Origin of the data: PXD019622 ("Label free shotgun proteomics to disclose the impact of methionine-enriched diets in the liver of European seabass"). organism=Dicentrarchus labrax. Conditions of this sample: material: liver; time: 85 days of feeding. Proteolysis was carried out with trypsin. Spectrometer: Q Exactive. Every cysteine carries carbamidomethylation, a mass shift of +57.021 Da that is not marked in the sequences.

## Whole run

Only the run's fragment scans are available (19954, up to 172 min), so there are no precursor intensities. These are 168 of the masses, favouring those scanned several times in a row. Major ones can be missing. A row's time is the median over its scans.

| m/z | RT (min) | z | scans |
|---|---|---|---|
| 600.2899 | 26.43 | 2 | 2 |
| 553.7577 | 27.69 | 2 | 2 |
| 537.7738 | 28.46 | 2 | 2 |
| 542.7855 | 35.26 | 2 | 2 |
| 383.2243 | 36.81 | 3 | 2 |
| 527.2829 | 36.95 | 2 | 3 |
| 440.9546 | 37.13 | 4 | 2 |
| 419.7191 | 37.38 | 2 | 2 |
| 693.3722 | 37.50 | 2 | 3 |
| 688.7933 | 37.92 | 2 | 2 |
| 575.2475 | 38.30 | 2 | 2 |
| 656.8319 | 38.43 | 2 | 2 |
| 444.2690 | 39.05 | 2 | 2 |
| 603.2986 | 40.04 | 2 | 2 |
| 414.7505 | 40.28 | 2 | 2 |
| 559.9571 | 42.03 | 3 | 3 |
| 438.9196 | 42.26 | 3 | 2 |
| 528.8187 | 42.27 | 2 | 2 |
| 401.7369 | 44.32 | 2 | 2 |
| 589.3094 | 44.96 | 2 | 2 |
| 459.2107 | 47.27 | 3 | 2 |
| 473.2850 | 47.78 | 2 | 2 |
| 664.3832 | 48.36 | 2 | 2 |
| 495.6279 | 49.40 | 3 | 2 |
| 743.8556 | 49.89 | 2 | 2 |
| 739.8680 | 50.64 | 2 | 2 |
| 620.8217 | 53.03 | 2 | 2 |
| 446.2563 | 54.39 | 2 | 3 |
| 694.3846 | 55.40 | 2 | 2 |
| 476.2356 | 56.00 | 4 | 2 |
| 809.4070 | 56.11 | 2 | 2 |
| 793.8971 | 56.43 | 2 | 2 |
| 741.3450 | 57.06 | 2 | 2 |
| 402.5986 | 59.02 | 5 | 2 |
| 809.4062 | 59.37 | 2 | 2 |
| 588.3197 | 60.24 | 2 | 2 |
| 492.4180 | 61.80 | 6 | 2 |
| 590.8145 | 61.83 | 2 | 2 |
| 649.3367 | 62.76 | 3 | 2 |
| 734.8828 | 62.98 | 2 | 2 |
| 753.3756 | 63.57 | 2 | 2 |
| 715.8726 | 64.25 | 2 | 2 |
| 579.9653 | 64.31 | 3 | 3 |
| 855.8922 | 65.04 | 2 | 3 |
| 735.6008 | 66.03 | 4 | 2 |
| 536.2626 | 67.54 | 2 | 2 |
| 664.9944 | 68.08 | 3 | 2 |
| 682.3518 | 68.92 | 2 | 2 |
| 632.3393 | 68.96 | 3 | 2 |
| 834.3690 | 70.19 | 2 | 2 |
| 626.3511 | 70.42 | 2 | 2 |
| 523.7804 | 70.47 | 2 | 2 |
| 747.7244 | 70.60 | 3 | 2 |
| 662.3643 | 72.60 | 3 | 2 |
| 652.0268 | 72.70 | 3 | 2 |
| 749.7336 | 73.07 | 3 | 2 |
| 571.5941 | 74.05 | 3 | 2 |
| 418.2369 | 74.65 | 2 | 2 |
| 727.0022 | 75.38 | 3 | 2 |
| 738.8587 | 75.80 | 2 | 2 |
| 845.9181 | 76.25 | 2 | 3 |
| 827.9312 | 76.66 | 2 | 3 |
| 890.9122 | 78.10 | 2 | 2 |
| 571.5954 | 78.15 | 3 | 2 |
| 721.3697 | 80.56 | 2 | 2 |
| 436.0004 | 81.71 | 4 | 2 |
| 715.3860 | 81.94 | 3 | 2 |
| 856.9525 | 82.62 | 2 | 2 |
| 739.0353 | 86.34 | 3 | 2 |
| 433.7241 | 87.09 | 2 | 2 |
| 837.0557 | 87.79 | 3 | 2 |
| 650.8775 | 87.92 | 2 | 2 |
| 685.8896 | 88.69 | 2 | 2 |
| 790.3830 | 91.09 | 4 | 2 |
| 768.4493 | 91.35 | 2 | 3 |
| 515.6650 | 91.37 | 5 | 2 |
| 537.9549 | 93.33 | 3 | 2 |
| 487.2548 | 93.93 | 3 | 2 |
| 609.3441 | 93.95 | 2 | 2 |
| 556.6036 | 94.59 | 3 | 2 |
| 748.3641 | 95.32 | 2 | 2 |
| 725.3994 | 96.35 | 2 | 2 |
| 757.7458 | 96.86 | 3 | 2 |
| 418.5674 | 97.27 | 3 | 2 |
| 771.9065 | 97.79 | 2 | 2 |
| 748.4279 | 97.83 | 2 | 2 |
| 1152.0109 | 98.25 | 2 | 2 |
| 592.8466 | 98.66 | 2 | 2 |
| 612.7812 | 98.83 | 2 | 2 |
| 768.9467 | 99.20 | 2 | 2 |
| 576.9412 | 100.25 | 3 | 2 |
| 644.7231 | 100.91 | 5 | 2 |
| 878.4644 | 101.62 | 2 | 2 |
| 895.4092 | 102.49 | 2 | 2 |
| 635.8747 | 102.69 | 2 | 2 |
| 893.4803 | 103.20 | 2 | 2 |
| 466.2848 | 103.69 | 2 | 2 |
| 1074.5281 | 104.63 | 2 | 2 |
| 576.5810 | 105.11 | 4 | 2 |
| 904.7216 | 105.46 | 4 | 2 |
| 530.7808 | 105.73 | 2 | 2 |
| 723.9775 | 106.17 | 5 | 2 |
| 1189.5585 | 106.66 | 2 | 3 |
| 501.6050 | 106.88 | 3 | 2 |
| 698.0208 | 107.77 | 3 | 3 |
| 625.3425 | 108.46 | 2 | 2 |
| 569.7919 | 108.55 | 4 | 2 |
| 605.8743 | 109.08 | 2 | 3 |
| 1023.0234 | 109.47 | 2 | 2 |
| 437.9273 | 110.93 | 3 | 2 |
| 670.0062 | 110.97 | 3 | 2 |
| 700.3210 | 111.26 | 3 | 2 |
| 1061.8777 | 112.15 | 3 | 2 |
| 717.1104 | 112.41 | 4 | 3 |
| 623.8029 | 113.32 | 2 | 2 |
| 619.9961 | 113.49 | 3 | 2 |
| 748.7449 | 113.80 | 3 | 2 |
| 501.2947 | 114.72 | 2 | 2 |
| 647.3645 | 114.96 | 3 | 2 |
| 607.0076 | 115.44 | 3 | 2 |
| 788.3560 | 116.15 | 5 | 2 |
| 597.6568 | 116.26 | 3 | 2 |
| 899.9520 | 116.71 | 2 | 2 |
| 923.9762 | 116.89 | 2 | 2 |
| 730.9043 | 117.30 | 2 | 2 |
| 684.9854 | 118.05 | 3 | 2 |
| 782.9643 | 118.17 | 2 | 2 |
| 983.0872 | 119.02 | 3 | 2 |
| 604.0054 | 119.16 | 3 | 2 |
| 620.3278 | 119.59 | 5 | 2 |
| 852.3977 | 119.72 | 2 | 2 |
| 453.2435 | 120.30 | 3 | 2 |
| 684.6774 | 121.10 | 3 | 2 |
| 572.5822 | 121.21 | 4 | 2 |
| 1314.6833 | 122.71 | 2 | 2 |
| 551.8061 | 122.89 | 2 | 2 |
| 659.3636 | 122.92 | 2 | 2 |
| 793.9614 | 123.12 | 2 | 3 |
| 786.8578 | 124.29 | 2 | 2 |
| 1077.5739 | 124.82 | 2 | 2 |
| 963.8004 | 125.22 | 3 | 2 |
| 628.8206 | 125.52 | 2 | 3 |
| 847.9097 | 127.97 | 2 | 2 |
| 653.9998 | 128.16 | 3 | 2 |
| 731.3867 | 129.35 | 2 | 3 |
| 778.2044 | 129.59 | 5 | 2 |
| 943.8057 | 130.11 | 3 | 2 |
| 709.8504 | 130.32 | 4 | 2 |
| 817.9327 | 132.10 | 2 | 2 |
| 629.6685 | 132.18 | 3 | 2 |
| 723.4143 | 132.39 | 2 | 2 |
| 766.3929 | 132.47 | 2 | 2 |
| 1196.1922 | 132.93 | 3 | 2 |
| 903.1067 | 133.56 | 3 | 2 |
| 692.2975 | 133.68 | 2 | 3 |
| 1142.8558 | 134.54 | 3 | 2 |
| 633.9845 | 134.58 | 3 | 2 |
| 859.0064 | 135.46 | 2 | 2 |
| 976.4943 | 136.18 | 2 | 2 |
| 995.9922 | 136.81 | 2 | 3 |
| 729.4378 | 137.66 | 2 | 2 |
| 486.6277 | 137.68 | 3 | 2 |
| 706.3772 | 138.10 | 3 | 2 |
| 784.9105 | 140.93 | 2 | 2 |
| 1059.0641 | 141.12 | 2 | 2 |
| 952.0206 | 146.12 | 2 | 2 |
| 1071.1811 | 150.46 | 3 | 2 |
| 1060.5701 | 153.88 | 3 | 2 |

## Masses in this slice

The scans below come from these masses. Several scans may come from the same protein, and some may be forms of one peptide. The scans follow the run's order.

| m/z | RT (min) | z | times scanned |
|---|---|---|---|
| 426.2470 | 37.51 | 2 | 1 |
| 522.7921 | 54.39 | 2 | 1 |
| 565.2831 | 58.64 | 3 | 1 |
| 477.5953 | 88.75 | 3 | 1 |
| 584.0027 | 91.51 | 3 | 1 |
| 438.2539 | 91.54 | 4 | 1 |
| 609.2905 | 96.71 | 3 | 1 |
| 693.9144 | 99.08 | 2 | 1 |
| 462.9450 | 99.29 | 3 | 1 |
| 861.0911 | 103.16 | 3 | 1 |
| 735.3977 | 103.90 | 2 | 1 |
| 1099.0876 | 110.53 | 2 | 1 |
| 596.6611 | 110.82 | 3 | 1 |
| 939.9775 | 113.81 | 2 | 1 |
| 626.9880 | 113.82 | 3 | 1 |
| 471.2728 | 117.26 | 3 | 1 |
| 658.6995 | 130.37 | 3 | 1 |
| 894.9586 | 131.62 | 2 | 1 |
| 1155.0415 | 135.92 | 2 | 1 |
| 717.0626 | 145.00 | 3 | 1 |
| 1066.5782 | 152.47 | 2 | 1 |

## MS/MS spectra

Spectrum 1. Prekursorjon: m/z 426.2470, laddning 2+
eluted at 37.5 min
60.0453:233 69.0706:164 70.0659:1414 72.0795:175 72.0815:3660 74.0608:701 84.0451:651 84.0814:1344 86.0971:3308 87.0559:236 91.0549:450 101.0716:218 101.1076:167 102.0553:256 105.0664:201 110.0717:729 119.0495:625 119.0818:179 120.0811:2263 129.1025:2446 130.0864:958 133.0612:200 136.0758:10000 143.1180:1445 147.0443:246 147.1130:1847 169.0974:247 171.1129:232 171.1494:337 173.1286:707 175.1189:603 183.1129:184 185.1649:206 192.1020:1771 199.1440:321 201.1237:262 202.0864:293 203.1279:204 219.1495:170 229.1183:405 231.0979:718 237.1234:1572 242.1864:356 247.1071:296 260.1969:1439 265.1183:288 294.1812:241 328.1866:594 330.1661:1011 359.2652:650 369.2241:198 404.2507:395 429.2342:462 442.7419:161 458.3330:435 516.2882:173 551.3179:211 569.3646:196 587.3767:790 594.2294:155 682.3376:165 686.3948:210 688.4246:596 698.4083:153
Annotated peaks:
* 147.1130 = y1
* 260.1969 = y2
* 359.2652 = y3
* 458.3330 = y4
* 587.3767 = y5
* 688.4246 = y6
* 265.1183 = b2
* 129.1025 = y1-H2O
* 130.0864 = y1-NH3
* 242.1864 = y2-H2O
* 569.3646 = y5-H2O
* 247.1071 = b2-H2O
* 237.1234 = a2
* 171.1494 = VV-CO internal
* 199.1440 = VV internal
* 201.1237 = EV-CO internal
* 229.1183 = EV internal
* 231.0979 = TE internal
* 328.1866 = EVV internal
* 330.1661 = TEV internal
* 429.2342 = TEVV internal
* 72.0815 = imm(V)
* 74.0608 = imm(T)
* 84.0451 = imm(E-H2O)
* 84.0814 = imm(K-NH3)
* 86.0971 = imm(L/I)
* 101.1076 = imm(K)
* 102.0553 = imm(E)
* 136.0758 = imm(Y)
Call: YTEVVLK [secure]

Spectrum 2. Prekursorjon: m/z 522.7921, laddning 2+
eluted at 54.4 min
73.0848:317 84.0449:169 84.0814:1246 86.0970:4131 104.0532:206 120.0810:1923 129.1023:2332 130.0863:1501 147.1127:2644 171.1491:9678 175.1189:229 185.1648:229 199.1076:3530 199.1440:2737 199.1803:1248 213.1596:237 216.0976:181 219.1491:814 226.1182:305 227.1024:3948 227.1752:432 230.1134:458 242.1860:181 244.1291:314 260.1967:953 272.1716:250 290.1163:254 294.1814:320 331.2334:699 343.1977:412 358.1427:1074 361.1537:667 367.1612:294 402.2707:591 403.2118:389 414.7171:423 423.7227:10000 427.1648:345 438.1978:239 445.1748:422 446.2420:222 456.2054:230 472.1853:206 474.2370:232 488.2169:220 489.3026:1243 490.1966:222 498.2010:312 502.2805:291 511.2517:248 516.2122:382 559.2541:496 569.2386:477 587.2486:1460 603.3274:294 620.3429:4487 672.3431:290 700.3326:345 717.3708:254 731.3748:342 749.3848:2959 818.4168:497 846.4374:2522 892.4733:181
Annotated peaks:
* 147.1127 = y1
* 260.1967 = y2
* 331.2334 = y3
* 402.2707 = y4
* 489.3026 = y5
* 620.3429 = y6
* 749.3848 = y7
* 846.4374 = y8
* 423.7227 = y8++
* 199.1440 = b2
* 129.1023 = y1-H2O
* 130.0863 = y1-NH3
* 242.1860 = y2-H2O
* 731.3748 = y7-H2O
* 414.7171 = y8-H2O++
* 171.1491 = a2
* 199.1076 = PE-CO internal
* 227.1024 = PE internal
* 230.1134 = SAA internal
* 290.1163 = MSA internal
* 343.1977 = SAAL internal
* 358.1427 = PEM internal
* 361.1537 = MSAA internal
* 445.1748 = PEMS internal
* 516.2122 = PEMSA internal
* 587.2486 = PEMSAA internal
* 84.0449 = imm(E-H2O)
* 84.0814 = imm(K-NH3)
* 86.0970 = imm(L/I)
* 104.0532 = imm(M)
Call: VVPEMSAALK [secure]

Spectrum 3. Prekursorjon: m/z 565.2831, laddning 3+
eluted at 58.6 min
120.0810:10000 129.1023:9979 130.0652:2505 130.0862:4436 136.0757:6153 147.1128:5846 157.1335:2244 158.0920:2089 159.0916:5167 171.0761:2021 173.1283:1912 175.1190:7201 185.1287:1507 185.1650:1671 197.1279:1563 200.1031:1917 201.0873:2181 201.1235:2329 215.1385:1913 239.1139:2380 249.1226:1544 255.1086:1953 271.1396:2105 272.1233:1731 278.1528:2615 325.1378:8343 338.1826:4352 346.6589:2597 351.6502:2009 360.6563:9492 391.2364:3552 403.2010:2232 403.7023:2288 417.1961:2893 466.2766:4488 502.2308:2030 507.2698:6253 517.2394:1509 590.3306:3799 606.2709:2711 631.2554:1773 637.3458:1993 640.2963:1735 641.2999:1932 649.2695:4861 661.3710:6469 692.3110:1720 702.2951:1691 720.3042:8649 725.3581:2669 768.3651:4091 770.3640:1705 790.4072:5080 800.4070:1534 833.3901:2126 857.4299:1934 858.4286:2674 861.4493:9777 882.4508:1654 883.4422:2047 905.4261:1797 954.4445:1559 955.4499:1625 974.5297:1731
Annotated peaks:
* 147.1128 = y1
* 278.1528 = y2
* 391.2364 = y3
* 590.3306 = y5
* 661.3710 = y6
* 790.4072 = y7
* 861.4493 = y8
* 974.5297 = y9
* 649.2695 = b6
* 325.1378 = b6++
* 720.3042 = b7
* 360.6563 = b7++
* 833.3901 = b8
* 417.1961 = b8++
* 517.2394 = b10++
* 129.1023 = y1-H2O
* 130.0862 = y1-NH3
* 631.2554 = b6-H2O
* 702.2951 = b7-H2O
* 351.6502 = b7-H2O++
* 692.3110 = a7
* 157.1335 = AI-CO internal
* 185.1287 = AI internal
* 200.1031 = AQ internal
* 201.0873 = AE internal
* 239.1139 = HT internal
* 271.1396 = AAQ internal
* 272.1233 = AEA internal
Call: ASHTHDAIAEAAQLMK [secure]

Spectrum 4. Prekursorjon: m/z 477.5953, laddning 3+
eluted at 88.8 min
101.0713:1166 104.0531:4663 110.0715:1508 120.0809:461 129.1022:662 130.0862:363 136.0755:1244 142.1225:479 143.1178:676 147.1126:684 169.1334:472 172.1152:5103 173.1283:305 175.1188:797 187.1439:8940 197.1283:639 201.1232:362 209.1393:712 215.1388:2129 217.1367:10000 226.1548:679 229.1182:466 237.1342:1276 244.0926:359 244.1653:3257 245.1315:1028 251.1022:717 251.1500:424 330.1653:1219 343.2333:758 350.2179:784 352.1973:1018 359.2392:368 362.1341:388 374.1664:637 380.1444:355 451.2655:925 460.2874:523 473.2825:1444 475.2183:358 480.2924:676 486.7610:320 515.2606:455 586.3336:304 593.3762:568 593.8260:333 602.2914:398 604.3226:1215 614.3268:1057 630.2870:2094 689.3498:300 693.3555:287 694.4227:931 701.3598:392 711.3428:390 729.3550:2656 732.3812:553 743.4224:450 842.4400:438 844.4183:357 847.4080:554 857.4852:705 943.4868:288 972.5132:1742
Annotated peaks: none
Call: no peptide assigned

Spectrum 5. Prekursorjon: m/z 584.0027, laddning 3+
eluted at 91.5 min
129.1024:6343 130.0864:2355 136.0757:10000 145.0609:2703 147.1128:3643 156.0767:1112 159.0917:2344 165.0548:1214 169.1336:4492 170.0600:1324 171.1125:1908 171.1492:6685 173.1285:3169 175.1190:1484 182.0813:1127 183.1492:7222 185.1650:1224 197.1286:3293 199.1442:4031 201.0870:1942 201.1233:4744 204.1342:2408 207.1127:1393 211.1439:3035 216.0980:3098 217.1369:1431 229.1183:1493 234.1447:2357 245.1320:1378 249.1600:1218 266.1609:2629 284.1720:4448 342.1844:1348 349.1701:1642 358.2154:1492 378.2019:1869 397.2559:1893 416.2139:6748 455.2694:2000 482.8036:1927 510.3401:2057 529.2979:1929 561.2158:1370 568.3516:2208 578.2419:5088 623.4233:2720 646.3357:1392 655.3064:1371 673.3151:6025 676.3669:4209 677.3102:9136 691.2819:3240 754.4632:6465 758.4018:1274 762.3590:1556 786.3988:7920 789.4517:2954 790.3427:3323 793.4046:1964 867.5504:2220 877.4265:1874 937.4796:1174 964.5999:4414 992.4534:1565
Annotated peaks:
* 147.1128 = y1
* 284.1720 = y2
* 397.2559 = y3
* 510.3401 = y4
* 623.4233 = y5
* 754.4632 = y6
* 867.5504 = y7
* 964.5999 = y8
* 482.8036 = y8++
* 673.3151 = b7
* 786.3988 = b8
* 129.1024 = y1-H2O
* 130.0864 = y1-NH3
* 266.1609 = y2-H2O
* 655.3064 = b7-H2O
* 758.4018 = a8
* 216.0980 = ASG internal
* 342.1844 = PIM internal
* 358.2154 = IML internal
* 455.2694 = LPIM internal
* 568.3516 = PIMLI internal
Call: KEAEASGLPIMLIIHK [secure]

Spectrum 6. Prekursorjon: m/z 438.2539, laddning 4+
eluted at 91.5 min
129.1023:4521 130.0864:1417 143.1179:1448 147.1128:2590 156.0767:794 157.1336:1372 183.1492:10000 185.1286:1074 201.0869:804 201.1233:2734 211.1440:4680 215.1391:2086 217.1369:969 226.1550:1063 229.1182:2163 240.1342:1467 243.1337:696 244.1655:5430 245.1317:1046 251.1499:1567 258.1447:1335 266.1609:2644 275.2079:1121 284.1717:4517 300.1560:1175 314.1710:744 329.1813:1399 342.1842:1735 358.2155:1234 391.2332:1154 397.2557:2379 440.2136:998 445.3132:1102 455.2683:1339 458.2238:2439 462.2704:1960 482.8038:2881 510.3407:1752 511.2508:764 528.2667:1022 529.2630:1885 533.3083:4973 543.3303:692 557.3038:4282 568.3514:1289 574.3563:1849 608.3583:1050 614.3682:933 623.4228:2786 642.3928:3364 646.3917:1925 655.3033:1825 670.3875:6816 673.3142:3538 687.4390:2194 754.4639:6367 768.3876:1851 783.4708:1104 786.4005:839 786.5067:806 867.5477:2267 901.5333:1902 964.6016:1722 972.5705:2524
Same neutral mass as scan 5, in a different charge state and at about the same time. The peaks in common include that scan's y2, y3, y4, y5, y6, y7, y8 and y8++.
Annotated peaks:
* 147.1128 = y1
* 284.1717 = y2
* 397.2557 = y3
* 510.3407 = y4
* 623.4228 = y5
* 754.4639 = y6
* 867.5477 = y7
* 964.6016 = y8
* 482.8038 = y8++
* 258.1447 = b2
* 329.1813 = b3
* 458.2238 = b4
* 529.2630 = b5
* 673.3142 = b7
* 786.4005 = b8
* 129.1023 = y1-H2O
* 130.0864 = y1-NH3
* 266.1609 = y2-H2O
* 240.1342 = b2-H2O
* 440.2136 = b4-H2O
* 511.2508 = b5-H2O
* 655.3033 = b7-H2O
* 768.3876 = b8-H2O
* 342.1842 = PIM internal
* 358.2155 = IML internal
* 455.2683 = LPIM internal
* 568.3514 = PIMLI internal
Call: KEAEASGLPIMLIIHK [secure]

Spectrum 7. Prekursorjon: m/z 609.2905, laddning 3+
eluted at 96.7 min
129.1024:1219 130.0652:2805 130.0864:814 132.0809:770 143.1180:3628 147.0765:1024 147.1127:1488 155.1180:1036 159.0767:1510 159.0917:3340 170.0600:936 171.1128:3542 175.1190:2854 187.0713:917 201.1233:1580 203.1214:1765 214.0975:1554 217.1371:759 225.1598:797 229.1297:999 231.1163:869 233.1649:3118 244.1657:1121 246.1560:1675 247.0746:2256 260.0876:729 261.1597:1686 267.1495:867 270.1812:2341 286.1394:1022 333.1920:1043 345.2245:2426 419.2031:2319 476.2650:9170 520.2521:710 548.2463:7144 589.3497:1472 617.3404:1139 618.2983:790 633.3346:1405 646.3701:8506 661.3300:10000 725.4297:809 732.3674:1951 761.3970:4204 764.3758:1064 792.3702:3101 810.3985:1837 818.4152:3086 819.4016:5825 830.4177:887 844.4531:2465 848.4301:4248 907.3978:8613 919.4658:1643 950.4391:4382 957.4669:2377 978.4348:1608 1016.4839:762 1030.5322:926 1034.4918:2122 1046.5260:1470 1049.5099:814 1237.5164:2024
Annotated peaks:
* 175.1190 = y1
* 246.1560 = y2
* 345.2245 = y3
* 476.2650 = y4
* 589.3497 = y5
* 646.3701 = y6
* 761.3970 = y7
* 848.4301 = y8
* 919.4658 = y9
* 1034.4918 = y10
* 419.2031 = b3
* 548.2463 = b4
* 661.3300 = b5
* 792.3702 = b6
* 907.3978 = b7
* 978.4348 = b8
* 1237.5164 = b11
* 229.1297 = y2-NH3
* 830.4177 = y8-H2O
* 1016.4839 = y10-H2O
* 520.2521 = a4
* 633.3346 = a5
* 764.3758 = a6
* 950.4391 = a8
* 143.1180 = GI-CO internal
* 159.0767 = AS internal
* 171.1128 = GI internal
* 187.0713 = DA internal
* 203.1214 = MV-CO internal
* 231.1163 = MV internal
* 247.0746 = MD internal
* 260.0876 = SDG internal
* 286.1394 = DGI internal
Call: RFDEIMDASDGIMVAR [secure]

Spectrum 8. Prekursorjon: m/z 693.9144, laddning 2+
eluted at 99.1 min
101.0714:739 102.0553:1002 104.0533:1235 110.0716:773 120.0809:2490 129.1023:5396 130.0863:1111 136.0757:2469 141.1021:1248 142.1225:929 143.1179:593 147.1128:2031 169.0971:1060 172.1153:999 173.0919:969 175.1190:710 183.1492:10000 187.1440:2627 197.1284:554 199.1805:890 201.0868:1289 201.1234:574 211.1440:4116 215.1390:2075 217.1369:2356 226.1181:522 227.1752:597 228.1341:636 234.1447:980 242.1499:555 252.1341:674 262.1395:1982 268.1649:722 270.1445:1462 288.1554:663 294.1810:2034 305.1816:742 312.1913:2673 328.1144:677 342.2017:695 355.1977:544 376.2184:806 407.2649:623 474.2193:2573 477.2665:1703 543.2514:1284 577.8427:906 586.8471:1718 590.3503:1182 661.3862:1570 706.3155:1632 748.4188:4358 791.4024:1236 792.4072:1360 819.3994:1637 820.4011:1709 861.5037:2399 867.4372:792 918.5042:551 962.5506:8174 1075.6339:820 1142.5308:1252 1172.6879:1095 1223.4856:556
Annotated peaks:
* 147.1128 = y1
* 234.1447 = y2
* 305.1816 = y3
* 376.2184 = y4
* 477.2665 = y5
* 590.3503 = y6
* 661.3862 = y7
* 748.4188 = y8
* 861.5037 = y9
* 962.5506 = y10
* 1075.6339 = y11
* 1172.6879 = y12
* 586.8471 = y12++
* 215.1390 = b2
* 312.1913 = b3
* 129.1023 = y1-H2O
* 130.0863 = y1-NH3
* 288.1554 = y3-NH3
* 577.8427 = y12-H2O++
* 197.1284 = b2-H2O
* 294.1810 = b3-H2O
* 407.2649 = b4-H2O
* 187.1440 = a2
Call: LTPITLSAITAASK [secure]

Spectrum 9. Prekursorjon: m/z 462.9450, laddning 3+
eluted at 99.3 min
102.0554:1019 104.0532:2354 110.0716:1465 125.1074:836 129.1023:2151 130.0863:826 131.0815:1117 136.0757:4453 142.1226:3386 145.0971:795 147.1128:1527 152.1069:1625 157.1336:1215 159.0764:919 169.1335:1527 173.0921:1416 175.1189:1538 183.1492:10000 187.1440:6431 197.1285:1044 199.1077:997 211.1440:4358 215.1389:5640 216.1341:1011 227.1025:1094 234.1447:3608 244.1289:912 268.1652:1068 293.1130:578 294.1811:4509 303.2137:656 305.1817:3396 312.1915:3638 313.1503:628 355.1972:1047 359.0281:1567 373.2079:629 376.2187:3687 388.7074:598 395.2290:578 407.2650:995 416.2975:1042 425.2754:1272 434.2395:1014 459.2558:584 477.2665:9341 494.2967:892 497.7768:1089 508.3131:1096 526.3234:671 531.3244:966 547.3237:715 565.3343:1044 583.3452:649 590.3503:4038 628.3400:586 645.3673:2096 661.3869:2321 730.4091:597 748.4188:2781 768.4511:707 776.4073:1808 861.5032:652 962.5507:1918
Same neutral mass as scan 8, in a different charge state and at about the same time. Recurring here: that scan's y3, y4, y5, y6, y7, y8, y9 and y10.
Annotated peaks:
* 147.1128 = y1
* 234.1447 = y2
* 305.1817 = y3
* 376.2187 = y4
* 477.2665 = y5
* 590.3503 = y6
* 661.3869 = y7
* 748.4188 = y8
* 861.5032 = y9
* 962.5507 = y10
* 215.1389 = b2
* 312.1915 = b3
* 425.2754 = b4
* 526.3234 = b5
* 129.1023 = y1-H2O
* 130.0863 = y1-NH3
* 216.1341 = y2-H2O
* 459.2558 = y5-H2O
* 730.4091 = y8-H2O
* 197.1285 = b2-H2O
* 294.1811 = b3-H2O
* 407.2650 = b4-H2O
* 508.3131 = b5-H2O
* 187.1440 = a2
* 131.0815 = SA-CO internal
* 145.0971 = TA-CO internal
* 159.0764 = SA internal
* 173.0921 = TA internal
* 183.1492 = PI-CO internal
* 199.1077 = TP internal
* 211.1440 = PI internal
* 244.1289 = TAA internal
* 373.2079 = TLSA internal
* 583.3452 = PITLSA internal
Call: LTPITLSAITAASK [secure]

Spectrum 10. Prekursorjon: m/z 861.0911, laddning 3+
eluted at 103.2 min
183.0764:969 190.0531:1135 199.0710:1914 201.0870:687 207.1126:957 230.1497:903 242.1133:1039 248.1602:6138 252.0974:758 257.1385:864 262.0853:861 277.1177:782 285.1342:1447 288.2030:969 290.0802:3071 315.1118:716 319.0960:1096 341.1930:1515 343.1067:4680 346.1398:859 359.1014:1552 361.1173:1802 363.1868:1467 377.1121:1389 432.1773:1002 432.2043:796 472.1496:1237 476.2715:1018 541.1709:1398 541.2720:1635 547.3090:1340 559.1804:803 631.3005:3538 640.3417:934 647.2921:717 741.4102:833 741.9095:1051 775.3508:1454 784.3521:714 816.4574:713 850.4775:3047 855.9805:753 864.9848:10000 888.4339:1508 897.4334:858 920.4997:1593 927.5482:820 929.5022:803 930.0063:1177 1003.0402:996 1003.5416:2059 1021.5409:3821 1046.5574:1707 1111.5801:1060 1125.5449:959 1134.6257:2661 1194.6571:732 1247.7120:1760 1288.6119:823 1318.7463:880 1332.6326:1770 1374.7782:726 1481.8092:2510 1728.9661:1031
Annotated peaks:
* 248.1602 = y2
* 363.1868 = y3
* 476.2715 = y4
* 547.3090 = y5
* 927.5482 = y9
* 1374.7782 = y12
* 816.4574 = y15++
* 1728.9661 = y16
* 864.9848 = y16++
* 929.5022 = y17++
* 1003.0402 = y18++
* 1046.5574 = y19++
* 201.0870 = b2
* 361.1173 = b3
* 230.1497 = y2-H2O
* 855.9805 = y16-H2O++
* 920.4997 = y17-H2O++
* 183.0764 = b2-H2O
* 343.1067 = b3-H2O
* 472.1496 = b4-H2O
* 559.1804 = b5-H2O
* 242.1133 = PGS internal
* 359.1014 = CES-H2O internal
* 377.1121 = CES internal
* 930.0063 = y17++ 13C
* 1003.5416 = y18++ 13C
Call: EACESFEPGSIQYRPIGIALDTK [secure]
Probable second peptide in the scan: HFATFGNLSTNAAILGNPLVAEHGK/3 at m/z 860.45, with b2 285.1342, y3 341.1930, y5 541.2720, y6 640.3417, b7 775.3508, y8 850.4775, b8 888.4339, y10 1021.5409, y11 1134.6257, y12 1247.7120, y13 1318.7463, b13 1332.6326

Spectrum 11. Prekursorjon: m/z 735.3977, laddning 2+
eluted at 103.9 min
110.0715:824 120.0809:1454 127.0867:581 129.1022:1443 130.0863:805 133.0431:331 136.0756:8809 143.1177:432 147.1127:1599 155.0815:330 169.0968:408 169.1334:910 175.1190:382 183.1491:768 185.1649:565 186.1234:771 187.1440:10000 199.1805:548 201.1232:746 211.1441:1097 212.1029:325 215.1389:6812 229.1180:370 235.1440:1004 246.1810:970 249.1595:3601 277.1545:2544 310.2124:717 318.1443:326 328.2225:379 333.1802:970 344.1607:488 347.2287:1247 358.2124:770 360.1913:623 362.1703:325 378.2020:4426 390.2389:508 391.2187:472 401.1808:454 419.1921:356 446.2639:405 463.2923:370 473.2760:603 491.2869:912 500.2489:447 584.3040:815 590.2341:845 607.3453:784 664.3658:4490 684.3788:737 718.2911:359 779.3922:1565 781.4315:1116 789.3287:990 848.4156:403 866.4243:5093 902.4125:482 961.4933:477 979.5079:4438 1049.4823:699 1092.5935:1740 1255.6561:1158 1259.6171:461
Annotated peaks:
* 147.1127 = y1
* 246.1810 = y2
* 347.2287 = y3
* 607.3453 = y5
* 664.3658 = y6
* 779.3922 = y7
* 866.4243 = y8
* 979.5079 = y9
* 1092.5935 = y10
* 1255.6561 = y11
* 215.1389 = b2
* 378.2020 = b3
* 491.2869 = b4
* 129.1022 = y1-H2O
* 130.0863 = y1-NH3
* 848.4156 = y8-H2O
* 961.4933 = y9-H2O
* 360.1913 = b3-H2O
* 473.2760 = b4-H2O
* 187.1440 = a2
* 463.2923 = a4
* 127.0867 = GP-CO internal
* 155.0815 = GP internal
* 201.1232 = LS internal
* 249.1595 = LY-CO internal
* 277.1545 = LY internal
* 318.1443 = GPY internal
* 344.1607 = PYT-H2O internal
* 362.1703 = PYT internal
* 390.2389 = LYL internal
* 419.1921 = GPYT internal
* 136.0756 = imm(Y)
Call: TLYLLSDGPYTVK [secure]

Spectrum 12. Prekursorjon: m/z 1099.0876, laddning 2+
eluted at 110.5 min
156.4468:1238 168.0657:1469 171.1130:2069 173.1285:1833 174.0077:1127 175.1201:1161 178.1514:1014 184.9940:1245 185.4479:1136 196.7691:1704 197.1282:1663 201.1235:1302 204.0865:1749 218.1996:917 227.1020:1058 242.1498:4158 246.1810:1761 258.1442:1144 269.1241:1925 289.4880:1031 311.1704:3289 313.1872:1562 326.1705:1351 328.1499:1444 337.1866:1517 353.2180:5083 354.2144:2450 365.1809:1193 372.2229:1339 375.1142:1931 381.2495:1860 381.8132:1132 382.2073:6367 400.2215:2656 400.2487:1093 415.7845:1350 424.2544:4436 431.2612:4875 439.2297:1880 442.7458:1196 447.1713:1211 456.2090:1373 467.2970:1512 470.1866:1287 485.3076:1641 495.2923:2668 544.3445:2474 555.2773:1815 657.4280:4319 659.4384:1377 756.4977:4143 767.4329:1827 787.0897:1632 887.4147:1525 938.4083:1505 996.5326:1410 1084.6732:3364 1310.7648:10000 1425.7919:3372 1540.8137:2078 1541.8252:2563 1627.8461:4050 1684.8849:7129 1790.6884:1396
Annotated peaks:
* 246.1810 = y2
* 431.2612 = y4
* 544.3445 = y5
* 657.4280 = y6
* 756.4977 = y7
* 1084.6732 = y10
* 1310.7648 = y12
* 1425.7919 = y13
* 1540.8137 = y14
* 1627.8461 = y15
* 1684.8849 = y16
* 171.1130 = b2
* 242.1498 = b3
* 313.1872 = b4
* 400.2215 = b5
* 887.4147 = b10
* 382.2073 = b5-H2O
* 495.2923 = b6-H2O
* 372.2229 = a5
* 173.1285 = SI-CO internal
* 201.1235 = SI internal
* 227.1020 = PE internal
* 258.1442 = SIG internal
* 328.1499 = PET internal
* 375.1142 = GSDD internal
* 456.2090 = PETQ internal
* 555.2773 = PETQV internal
* 1541.8252 = y14 13C
Call: LGAASIGSDDPETQVVLINAVK [secure]

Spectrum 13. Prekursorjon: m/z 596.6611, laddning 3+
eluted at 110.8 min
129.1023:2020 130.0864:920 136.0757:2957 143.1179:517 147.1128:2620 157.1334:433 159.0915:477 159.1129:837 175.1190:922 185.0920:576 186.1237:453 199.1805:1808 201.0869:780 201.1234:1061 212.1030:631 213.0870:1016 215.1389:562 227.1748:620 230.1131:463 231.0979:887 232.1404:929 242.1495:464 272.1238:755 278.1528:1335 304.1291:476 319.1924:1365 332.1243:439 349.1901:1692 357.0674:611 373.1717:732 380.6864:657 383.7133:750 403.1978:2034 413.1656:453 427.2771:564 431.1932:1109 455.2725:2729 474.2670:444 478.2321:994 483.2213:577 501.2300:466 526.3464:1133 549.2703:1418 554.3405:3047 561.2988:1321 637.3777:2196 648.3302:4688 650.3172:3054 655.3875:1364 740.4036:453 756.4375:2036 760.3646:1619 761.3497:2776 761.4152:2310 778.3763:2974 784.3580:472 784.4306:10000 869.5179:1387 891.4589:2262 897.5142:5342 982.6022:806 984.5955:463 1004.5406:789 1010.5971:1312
Annotated peaks:
* 147.1128 = y1
* 278.1528 = y2
* 349.1901 = y3
* 478.2321 = y4
* 549.2703 = y5
* 650.3172 = y6
* 778.3763 = y7
* 891.4589 = y8
* 1004.5406 = y9
* 455.2725 = b5
* 554.3405 = b6
* 655.3875 = b7
* 784.4306 = b8
* 897.5142 = b9
* 1010.5971 = b10
* 129.1023 = y1-H2O
* 130.0864 = y1-NH3
* 760.3646 = y7-H2O
* 761.3497 = y7-NH3
* 380.6864 = y7-H2O++
* 637.3777 = b7-H2O
* 319.1924 = b7-H2O++
* 383.7133 = b8-H2O++
* 427.2771 = a5
* 526.3464 = a6
* 756.4375 = a8
* 869.5179 = a9
* 982.6022 = a10
* 199.1805 = LI-CO internal
* 201.0869 = AE internal
* 201.1234 = VT internal
* 212.1030 = QT-H2O internal
* 213.0870 = TE-H2O internal
* 227.1748 = LI internal
* 230.1131 = QT internal
* 231.0979 = TE internal
* 242.1495 = IQ internal
* 272.1238 = AEA internal
* 332.1243 = EAM internal
* 373.1717 = TAEA internal
Call: RVAGAVTELIQTAEAMK [secure]

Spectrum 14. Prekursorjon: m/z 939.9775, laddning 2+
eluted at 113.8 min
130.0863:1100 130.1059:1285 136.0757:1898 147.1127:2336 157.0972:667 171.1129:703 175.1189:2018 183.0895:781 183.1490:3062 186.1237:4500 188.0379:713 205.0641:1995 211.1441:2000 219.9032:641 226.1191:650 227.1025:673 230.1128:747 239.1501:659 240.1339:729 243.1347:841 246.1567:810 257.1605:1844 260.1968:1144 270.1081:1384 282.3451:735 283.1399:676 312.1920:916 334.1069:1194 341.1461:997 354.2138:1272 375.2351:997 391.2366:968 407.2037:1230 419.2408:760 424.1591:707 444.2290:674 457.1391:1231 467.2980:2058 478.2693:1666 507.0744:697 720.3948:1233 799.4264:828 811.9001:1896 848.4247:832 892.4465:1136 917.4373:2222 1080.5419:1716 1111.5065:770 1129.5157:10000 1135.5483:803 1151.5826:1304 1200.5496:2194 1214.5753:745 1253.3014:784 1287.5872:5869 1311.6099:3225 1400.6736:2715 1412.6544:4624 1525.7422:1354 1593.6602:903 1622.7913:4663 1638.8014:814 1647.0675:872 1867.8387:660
Annotated peaks:
* 147.1127 = y1
* 260.1968 = y2
* 391.2366 = y3
* 478.2693 = y4
* 720.3948 = y6
* 1080.5419 = y9
* 1151.5826 = y10
* 1311.6099 = y11
* 1412.6544 = y12
* 1525.7422 = y13
* 1622.7913 = y14
* 811.9001 = y14++
* 257.1605 = b3
* 354.2138 = b4
* 467.2980 = b5
* 130.0863 = y1-NH3
* 239.1501 = b3-H2O
* 240.1339 = b3-NH3
* 312.1920 = PIT internal
Call: AGKPITCATQMLESMIK [secure]

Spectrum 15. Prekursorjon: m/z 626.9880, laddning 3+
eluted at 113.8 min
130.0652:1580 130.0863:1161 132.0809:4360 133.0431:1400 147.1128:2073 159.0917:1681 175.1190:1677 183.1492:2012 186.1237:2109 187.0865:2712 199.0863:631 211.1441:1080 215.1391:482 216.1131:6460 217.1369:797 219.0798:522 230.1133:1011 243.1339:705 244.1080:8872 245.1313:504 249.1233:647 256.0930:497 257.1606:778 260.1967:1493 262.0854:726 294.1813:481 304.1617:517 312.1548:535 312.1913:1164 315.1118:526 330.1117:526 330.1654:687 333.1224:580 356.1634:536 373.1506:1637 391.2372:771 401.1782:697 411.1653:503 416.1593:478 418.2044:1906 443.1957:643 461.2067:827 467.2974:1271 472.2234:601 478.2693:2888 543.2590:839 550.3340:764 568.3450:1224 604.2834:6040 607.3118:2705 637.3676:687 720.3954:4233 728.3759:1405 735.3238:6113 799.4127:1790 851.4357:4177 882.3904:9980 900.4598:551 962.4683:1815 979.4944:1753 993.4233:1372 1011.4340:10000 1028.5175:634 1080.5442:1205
Same neutral mass as scan 14, in a different charge state and at about the same time. The peaks in common include scan 14's b3, b5, y1, y2, y3, y4, y6 and y9.
Annotated peaks:
* 147.1128 = y1
* 260.1967 = y2
* 391.2372 = y3
* 478.2693 = y4
* 607.3118 = y5
* 304.1617 = y5++
* 720.3954 = y6
* 851.4357 = y7
* 979.4944 = y8
* 1080.5442 = y9
* 257.1606 = b3
* 467.2974 = b5
* 568.3450 = b6
* 728.3759 = b7
* 799.4127 = b8
* 900.4598 = b9
* 1028.5175 = b10
* 130.0863 = y1-NH3
* 962.4683 = y8-NH3
* 550.3340 = b6-H2O
* 294.1813 = PIT-H2O internal
* 312.1548 = LES-H2O internal
* 312.1913 = PIT internal
* 315.1118 = TCA-H2O internal
* 330.1654 = LES internal
* 333.1224 = TCA internal
* 461.2067 = MLES internal
* 472.2234 = PITC internal
* 543.2590 = PITCA internal
* 133.0431 = imm(C(cam))
Call: AGKPITCATQMLESMIK [secure]
Probable second peptide in the scan: GWEFMWNER/2 at m/z 627.77, with y1 175.1190, b2 244.1080, b3 373.1506, y3 418.2044, y4 604.2834, y5 735.3238, y6 882.3904, y7 1011.4340

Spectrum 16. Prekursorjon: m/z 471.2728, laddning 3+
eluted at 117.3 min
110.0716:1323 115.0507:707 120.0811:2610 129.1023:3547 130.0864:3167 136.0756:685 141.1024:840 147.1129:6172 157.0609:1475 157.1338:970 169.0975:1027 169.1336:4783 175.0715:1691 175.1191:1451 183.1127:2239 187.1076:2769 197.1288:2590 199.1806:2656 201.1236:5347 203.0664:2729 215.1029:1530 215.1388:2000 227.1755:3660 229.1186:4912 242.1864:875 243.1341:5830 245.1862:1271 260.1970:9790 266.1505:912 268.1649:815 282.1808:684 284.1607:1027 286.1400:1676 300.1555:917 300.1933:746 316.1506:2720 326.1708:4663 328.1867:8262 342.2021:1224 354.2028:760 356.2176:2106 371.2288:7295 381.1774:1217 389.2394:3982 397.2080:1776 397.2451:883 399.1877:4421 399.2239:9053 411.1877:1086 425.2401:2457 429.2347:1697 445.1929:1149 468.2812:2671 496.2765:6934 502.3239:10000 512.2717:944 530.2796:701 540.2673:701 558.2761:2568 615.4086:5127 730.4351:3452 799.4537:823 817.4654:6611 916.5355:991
Annotated peaks:
* 147.1129 = y1
* 260.1970 = y2
* 389.2394 = y3
* 502.3239 = y4
* 615.4086 = y5
* 730.4351 = y6
* 817.4654 = y7
* 916.5355 = y8
* 229.1186 = b2
* 328.1867 = b3
* 399.2239 = b4
* 496.2765 = b5
* 129.1023 = y1-H2O
* 130.0864 = y1-NH3
* 242.1864 = y2-H2O
* 371.2288 = y3-H2O
* 799.4537 = y7-H2O
* 201.1236 = a2
* 300.1933 = a3
* 468.2812 = a5
* 141.1024 = AP-CO internal
* 169.0975 = AP internal
* 169.1336 = PV-CO internal
* 175.0715 = SD-CO internal
* 187.1076 = VS internal
* 197.1288 = PV internal
* 199.1806 = II-CO internal
* 203.0664 = SD internal
* 215.1029 = DV internal
* 215.1388 = IE-CO internal
* 227.1755 = II internal
* 243.1341 = IE internal
* 266.1505 = PVS-H2O internal
* 268.1649 = VAP internal
* 284.1607 = PVS internal
* 286.1400 = DVA internal
* 316.1506 = SDI internal
* 342.2021 = DII internal
* 356.2176 = IIE internal
* 399.1877 = PVSD internal
* 429.2347 = SDII internal
* 512.2717 = PVSDI internal
Call: LDVAPVSDIIEIK [secure]

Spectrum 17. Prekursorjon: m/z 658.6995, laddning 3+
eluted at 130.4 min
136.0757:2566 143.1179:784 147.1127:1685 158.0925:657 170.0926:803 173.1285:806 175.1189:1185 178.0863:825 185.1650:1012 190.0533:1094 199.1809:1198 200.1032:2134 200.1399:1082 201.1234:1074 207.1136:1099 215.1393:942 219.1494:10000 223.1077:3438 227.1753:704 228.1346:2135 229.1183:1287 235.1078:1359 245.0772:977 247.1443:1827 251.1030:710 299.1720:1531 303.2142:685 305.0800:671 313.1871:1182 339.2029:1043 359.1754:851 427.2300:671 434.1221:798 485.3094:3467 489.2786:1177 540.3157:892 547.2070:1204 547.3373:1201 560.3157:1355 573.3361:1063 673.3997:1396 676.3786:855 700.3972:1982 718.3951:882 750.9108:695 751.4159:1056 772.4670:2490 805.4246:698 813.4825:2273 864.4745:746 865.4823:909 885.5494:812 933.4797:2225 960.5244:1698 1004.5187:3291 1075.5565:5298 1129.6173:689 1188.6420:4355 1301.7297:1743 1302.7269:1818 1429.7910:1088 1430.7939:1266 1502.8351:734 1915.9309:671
Annotated peaks:
* 147.1127 = y1
* 303.2142 = y2
* 547.3373 = y4
* 676.3786 = y5
* 805.4246 = y6
* 933.4797 = y7
* 1004.5187 = y8
* 1075.5565 = y9
* 1188.6420 = y10
* 1301.7297 = y11
* 1429.7910 = y12
* 750.9108 = y13++
* 864.4745 = y16++
* 247.1443 = b2
* 200.1399 = y3-NH3++
* 219.1494 = a2
* 228.1346 = GGI internal
* 299.1720 = GGIA internal
* 313.1871 = IAQ internal
* 751.4159 = y13++ 13C
* 1302.7269 = y11 13C
* 1430.7939 = y12 13C
Call: FVGGIAQIIAAQEEMLRK [secure]

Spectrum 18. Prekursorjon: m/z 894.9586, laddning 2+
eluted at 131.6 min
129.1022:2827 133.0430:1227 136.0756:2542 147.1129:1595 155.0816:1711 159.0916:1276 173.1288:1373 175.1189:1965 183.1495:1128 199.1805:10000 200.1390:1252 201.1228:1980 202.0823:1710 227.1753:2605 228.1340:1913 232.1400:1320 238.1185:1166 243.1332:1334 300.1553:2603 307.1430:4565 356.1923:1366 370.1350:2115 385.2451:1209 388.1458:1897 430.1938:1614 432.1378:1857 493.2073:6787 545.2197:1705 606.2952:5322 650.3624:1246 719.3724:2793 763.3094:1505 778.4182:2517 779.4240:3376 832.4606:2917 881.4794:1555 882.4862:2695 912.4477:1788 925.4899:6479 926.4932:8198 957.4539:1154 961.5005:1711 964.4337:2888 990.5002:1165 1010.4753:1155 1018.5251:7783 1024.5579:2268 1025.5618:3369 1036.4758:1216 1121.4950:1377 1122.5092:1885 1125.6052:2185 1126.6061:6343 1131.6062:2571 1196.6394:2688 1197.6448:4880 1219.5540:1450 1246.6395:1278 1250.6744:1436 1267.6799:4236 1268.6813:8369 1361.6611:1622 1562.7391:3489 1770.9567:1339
Annotated peaks:
* 147.1129 = y1
* 307.1430 = y2
* 493.2073 = y4
* 606.2952 = y5
* 719.3724 = y6
* 832.4606 = y7
* 961.5005 = y8
* 1018.5251 = y9
* 1131.6062 = y10
* 1246.6395 = y11
* 1361.6611 = y12
* 1562.7391 = y14
* 227.1753 = b2
* 957.4539 = b9
* 129.1022 = y1-H2O
* 199.1805 = a2
* 300.1553 = LGE internal
* 430.1938 = ISND internal
* 432.1378 = SNDD internal
* 133.0430 = imm(C(cam))
Call: LISNDDLGELLLGECK [secure]

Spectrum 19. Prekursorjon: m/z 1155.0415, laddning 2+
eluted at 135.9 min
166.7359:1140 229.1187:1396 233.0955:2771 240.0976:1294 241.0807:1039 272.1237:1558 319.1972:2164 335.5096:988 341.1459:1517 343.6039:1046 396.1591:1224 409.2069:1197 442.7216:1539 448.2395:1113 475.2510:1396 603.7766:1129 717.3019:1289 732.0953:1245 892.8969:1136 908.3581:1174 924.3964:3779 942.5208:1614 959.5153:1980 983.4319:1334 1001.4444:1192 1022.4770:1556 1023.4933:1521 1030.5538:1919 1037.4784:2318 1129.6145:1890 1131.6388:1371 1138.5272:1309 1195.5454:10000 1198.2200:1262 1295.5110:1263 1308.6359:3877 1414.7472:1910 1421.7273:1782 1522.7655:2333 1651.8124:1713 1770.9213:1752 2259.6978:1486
Annotated peaks:
* 319.1972 = y3
* 448.2395 = y4
* 924.3964 = y8
* 1037.4784 = y9
* 1138.5272 = y10
* 1195.5454 = y11
* 1308.6359 = y12
* 1421.7273 = y13
* 1522.7655 = y14
* 1651.8124 = y15
* 272.1237 = b3
* 1001.4444 = b9
* 983.4319 = b9-H2O
* 229.1187 = VE internal
Call: GDVEEQETLLGTLMSEEETAK [secure]

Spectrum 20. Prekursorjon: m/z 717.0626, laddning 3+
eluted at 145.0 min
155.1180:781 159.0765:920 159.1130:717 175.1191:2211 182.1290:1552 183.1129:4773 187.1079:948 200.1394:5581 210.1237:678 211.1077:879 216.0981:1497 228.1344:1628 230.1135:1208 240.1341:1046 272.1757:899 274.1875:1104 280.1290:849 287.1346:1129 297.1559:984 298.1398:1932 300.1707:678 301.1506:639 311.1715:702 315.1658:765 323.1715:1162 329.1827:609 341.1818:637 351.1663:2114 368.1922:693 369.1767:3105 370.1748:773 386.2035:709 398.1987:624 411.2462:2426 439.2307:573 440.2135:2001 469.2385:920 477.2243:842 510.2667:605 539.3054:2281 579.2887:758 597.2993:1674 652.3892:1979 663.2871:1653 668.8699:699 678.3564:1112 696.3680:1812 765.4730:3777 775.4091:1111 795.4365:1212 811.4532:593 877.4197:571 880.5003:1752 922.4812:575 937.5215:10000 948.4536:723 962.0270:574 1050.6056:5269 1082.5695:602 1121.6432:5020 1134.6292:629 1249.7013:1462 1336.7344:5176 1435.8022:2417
Annotated peaks:
* 175.1191 = y1
* 274.1875 = y2
* 411.2462 = y3
* 539.3054 = y4
* 652.3892 = y5
* 765.4730 = y6
* 880.5003 = y7
* 937.5215 = y8
* 1050.6056 = y9
* 1121.6432 = y10
* 1249.7013 = y11
* 1336.7344 = y12
* 668.8699 = y12++
* 1435.8022 = y13
* 811.4532 = y15++
* 228.1344 = b2
* 315.1658 = b3
* 386.2035 = b4
* 210.1237 = b2-H2O
* 211.1077 = b2-NH3
* 297.1559 = b3-H2O
* 298.1398 = b3-NH3
* 368.1922 = b4-H2O
* 369.1767 = b4-NH3
* 439.2307 = b5-H2O
* 440.2135 = b5-NH3
* 510.2667 = b6-H2O
* 597.2993 = b7-H2O
* 696.3680 = b8-H2O
* 795.4365 = b9-H2O
* 200.1394 = a2
* 159.0765 = SA internal
* 159.1130 = VS-CO internal
* 187.1079 = VS internal
* 216.0981 = SQ internal
* 230.1135 = SAA internal
* 287.1346 = SQA internal
* 301.1506 = SAAA internal
* 329.1827 = VSAA internal
Call: QVSAAASVVSQALGDLLQHVR [secure]
Probable second peptide in the scan: DDLFNTNATIVATLADACAR/3 at m/z 718.02, with y4 477.2243, y6 663.2871, y8 877.4197, y9 948.4536

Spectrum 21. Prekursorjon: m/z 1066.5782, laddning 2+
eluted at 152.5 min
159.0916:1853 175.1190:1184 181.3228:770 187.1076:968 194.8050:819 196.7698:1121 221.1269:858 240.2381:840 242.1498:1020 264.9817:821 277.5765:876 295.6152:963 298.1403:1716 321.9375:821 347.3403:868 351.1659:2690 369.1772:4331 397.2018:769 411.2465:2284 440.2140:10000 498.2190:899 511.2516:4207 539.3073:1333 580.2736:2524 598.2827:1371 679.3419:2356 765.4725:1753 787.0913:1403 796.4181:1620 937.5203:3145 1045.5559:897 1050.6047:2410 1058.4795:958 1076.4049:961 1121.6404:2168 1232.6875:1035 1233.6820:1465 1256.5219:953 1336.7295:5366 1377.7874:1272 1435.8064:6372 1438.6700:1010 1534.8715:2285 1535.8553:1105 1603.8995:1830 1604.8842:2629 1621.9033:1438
Against scan 20, the neutral mass is about 17.02 Da lighter. The peaks in common include scan 20's y3, y4, y6, y8, y9, y10, y12 and y13. Shifted by that mass: that scan's b3 to 298.1403, b4 to 369.1772.
Annotated peaks:
* 175.1190 = y1
* 411.2465 = y3
* 539.3073 = y4
* 765.4725 = y6
* 937.5203 = y8
* 1050.6047 = y9
* 1121.6404 = y10
* 1336.7295 = y12
* 1435.8064 = y13
* 1534.8715 = y14
* 1621.9033 = y15
* 298.1403 = b3
* 369.1772 = b4
* 440.2140 = b5
* 511.2516 = b6
* 598.2827 = b7
* 796.4181 = b9
* 1603.8995 = y15-H2O
* 1604.8842 = y15-NH3
* 351.1659 = b4-H2O
* 580.2736 = b7-H2O
* 679.3419 = b8-H2O
* 187.1076 = VS internal
* 242.1498 = LQ internal
Call: (pyro)-QVSAAASVVSQALGDLLQHVR [secure]

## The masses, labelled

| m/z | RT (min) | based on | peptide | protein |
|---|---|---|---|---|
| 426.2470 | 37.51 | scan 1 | YTEVVLK | NAD(P)(+)--arginine ADP-ribosyltransferase (A0A8C4E7F5) |
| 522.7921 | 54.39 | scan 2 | VVPEMSAALK | etfa |
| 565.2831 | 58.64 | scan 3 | ASHTHDAIAEAAQLMK | tln2a |
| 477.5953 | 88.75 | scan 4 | not assigned | - |
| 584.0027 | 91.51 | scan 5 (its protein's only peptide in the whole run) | KEAEASGLPIMLIIHK | txndc12 (rests on one peptide) |
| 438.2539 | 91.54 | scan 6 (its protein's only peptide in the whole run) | KEAEASGLPIMLIIHK | txndc12 (rests on one peptide) |
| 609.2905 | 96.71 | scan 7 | RFDEIMDASDGIMVAR | pkma |
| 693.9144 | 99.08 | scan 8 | LTPITLSAITAASK | etfa |
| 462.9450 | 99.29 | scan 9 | LTPITLSAITAASK | etfa |
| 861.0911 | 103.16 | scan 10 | EACESFEPGSIQYRPIGIALDTK | pkma |
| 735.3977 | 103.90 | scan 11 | TLYLLSDGPYTVK | NAD(P)(+)--arginine ADP-ribosyltransferase (A0A8C4E7F5) |
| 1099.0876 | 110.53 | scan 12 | LGAASIGSDDPETQVVLINAVK | tln2a |
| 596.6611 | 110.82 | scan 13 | RVAGAVTELIQTAEAMK | tln2a |
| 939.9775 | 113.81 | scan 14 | AGKPITCATQMLESMIK | pkma |
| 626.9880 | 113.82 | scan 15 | AGKPITCATQMLESMIK | pkma |
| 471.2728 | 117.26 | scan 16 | LDVAPVSDIIEIK | etfa |
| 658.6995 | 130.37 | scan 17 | FVGGIAQIIAAQEEMLRK | tln2a |
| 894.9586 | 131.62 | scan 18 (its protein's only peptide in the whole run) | LISNDDLGELLLGECK | Tetratricopeptide repeat protein 7B (A0A8C4I9M7) (rests on one peptide) |
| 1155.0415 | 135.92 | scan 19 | GDVEEQETLLGTLMSEEETAK | RAD50 homolog, double strand break repair protein (A0A8C4E4H1) |
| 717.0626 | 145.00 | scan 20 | QVSAAASVVSQALGDLLQHVR | tln2a |
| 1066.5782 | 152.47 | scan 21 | (pyro)-QVSAAASVVSQALGDLLQHVR | tln2a |

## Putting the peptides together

- Scans 1 and 11: 2 peptides of NAD(P)(+)--arginine ADP-ribosyltransferase (A0A8C4E7F5). These scans cover residues 149-161 and 238-244 of its 258 residues.
- Scans 2, 8, 9 and 16: 3 peptides of Electron transfer flavoprotein subunit alpha (etfa, A0A8C4FC33). These scans cover residues 34-47, 128-140 and 323-332 of its 332 residues.
- Scans 3, 12, 13, 17, 20 and 21: 5 peptides of Talin 2a (tln2a, A0A8C4IQ23). These scans cover residues 789-809, 1810-1825, 2085-2106, 2296-2312 and 2514-2531 of its 2562 residues.
- Scans 7, 10, 14 and 15: 3 peptides of Pyruvate kinase (pkma, A0A8C4EPV1). These scans cover residues 99-121, 285-300 and 326-342 of its 537 residues.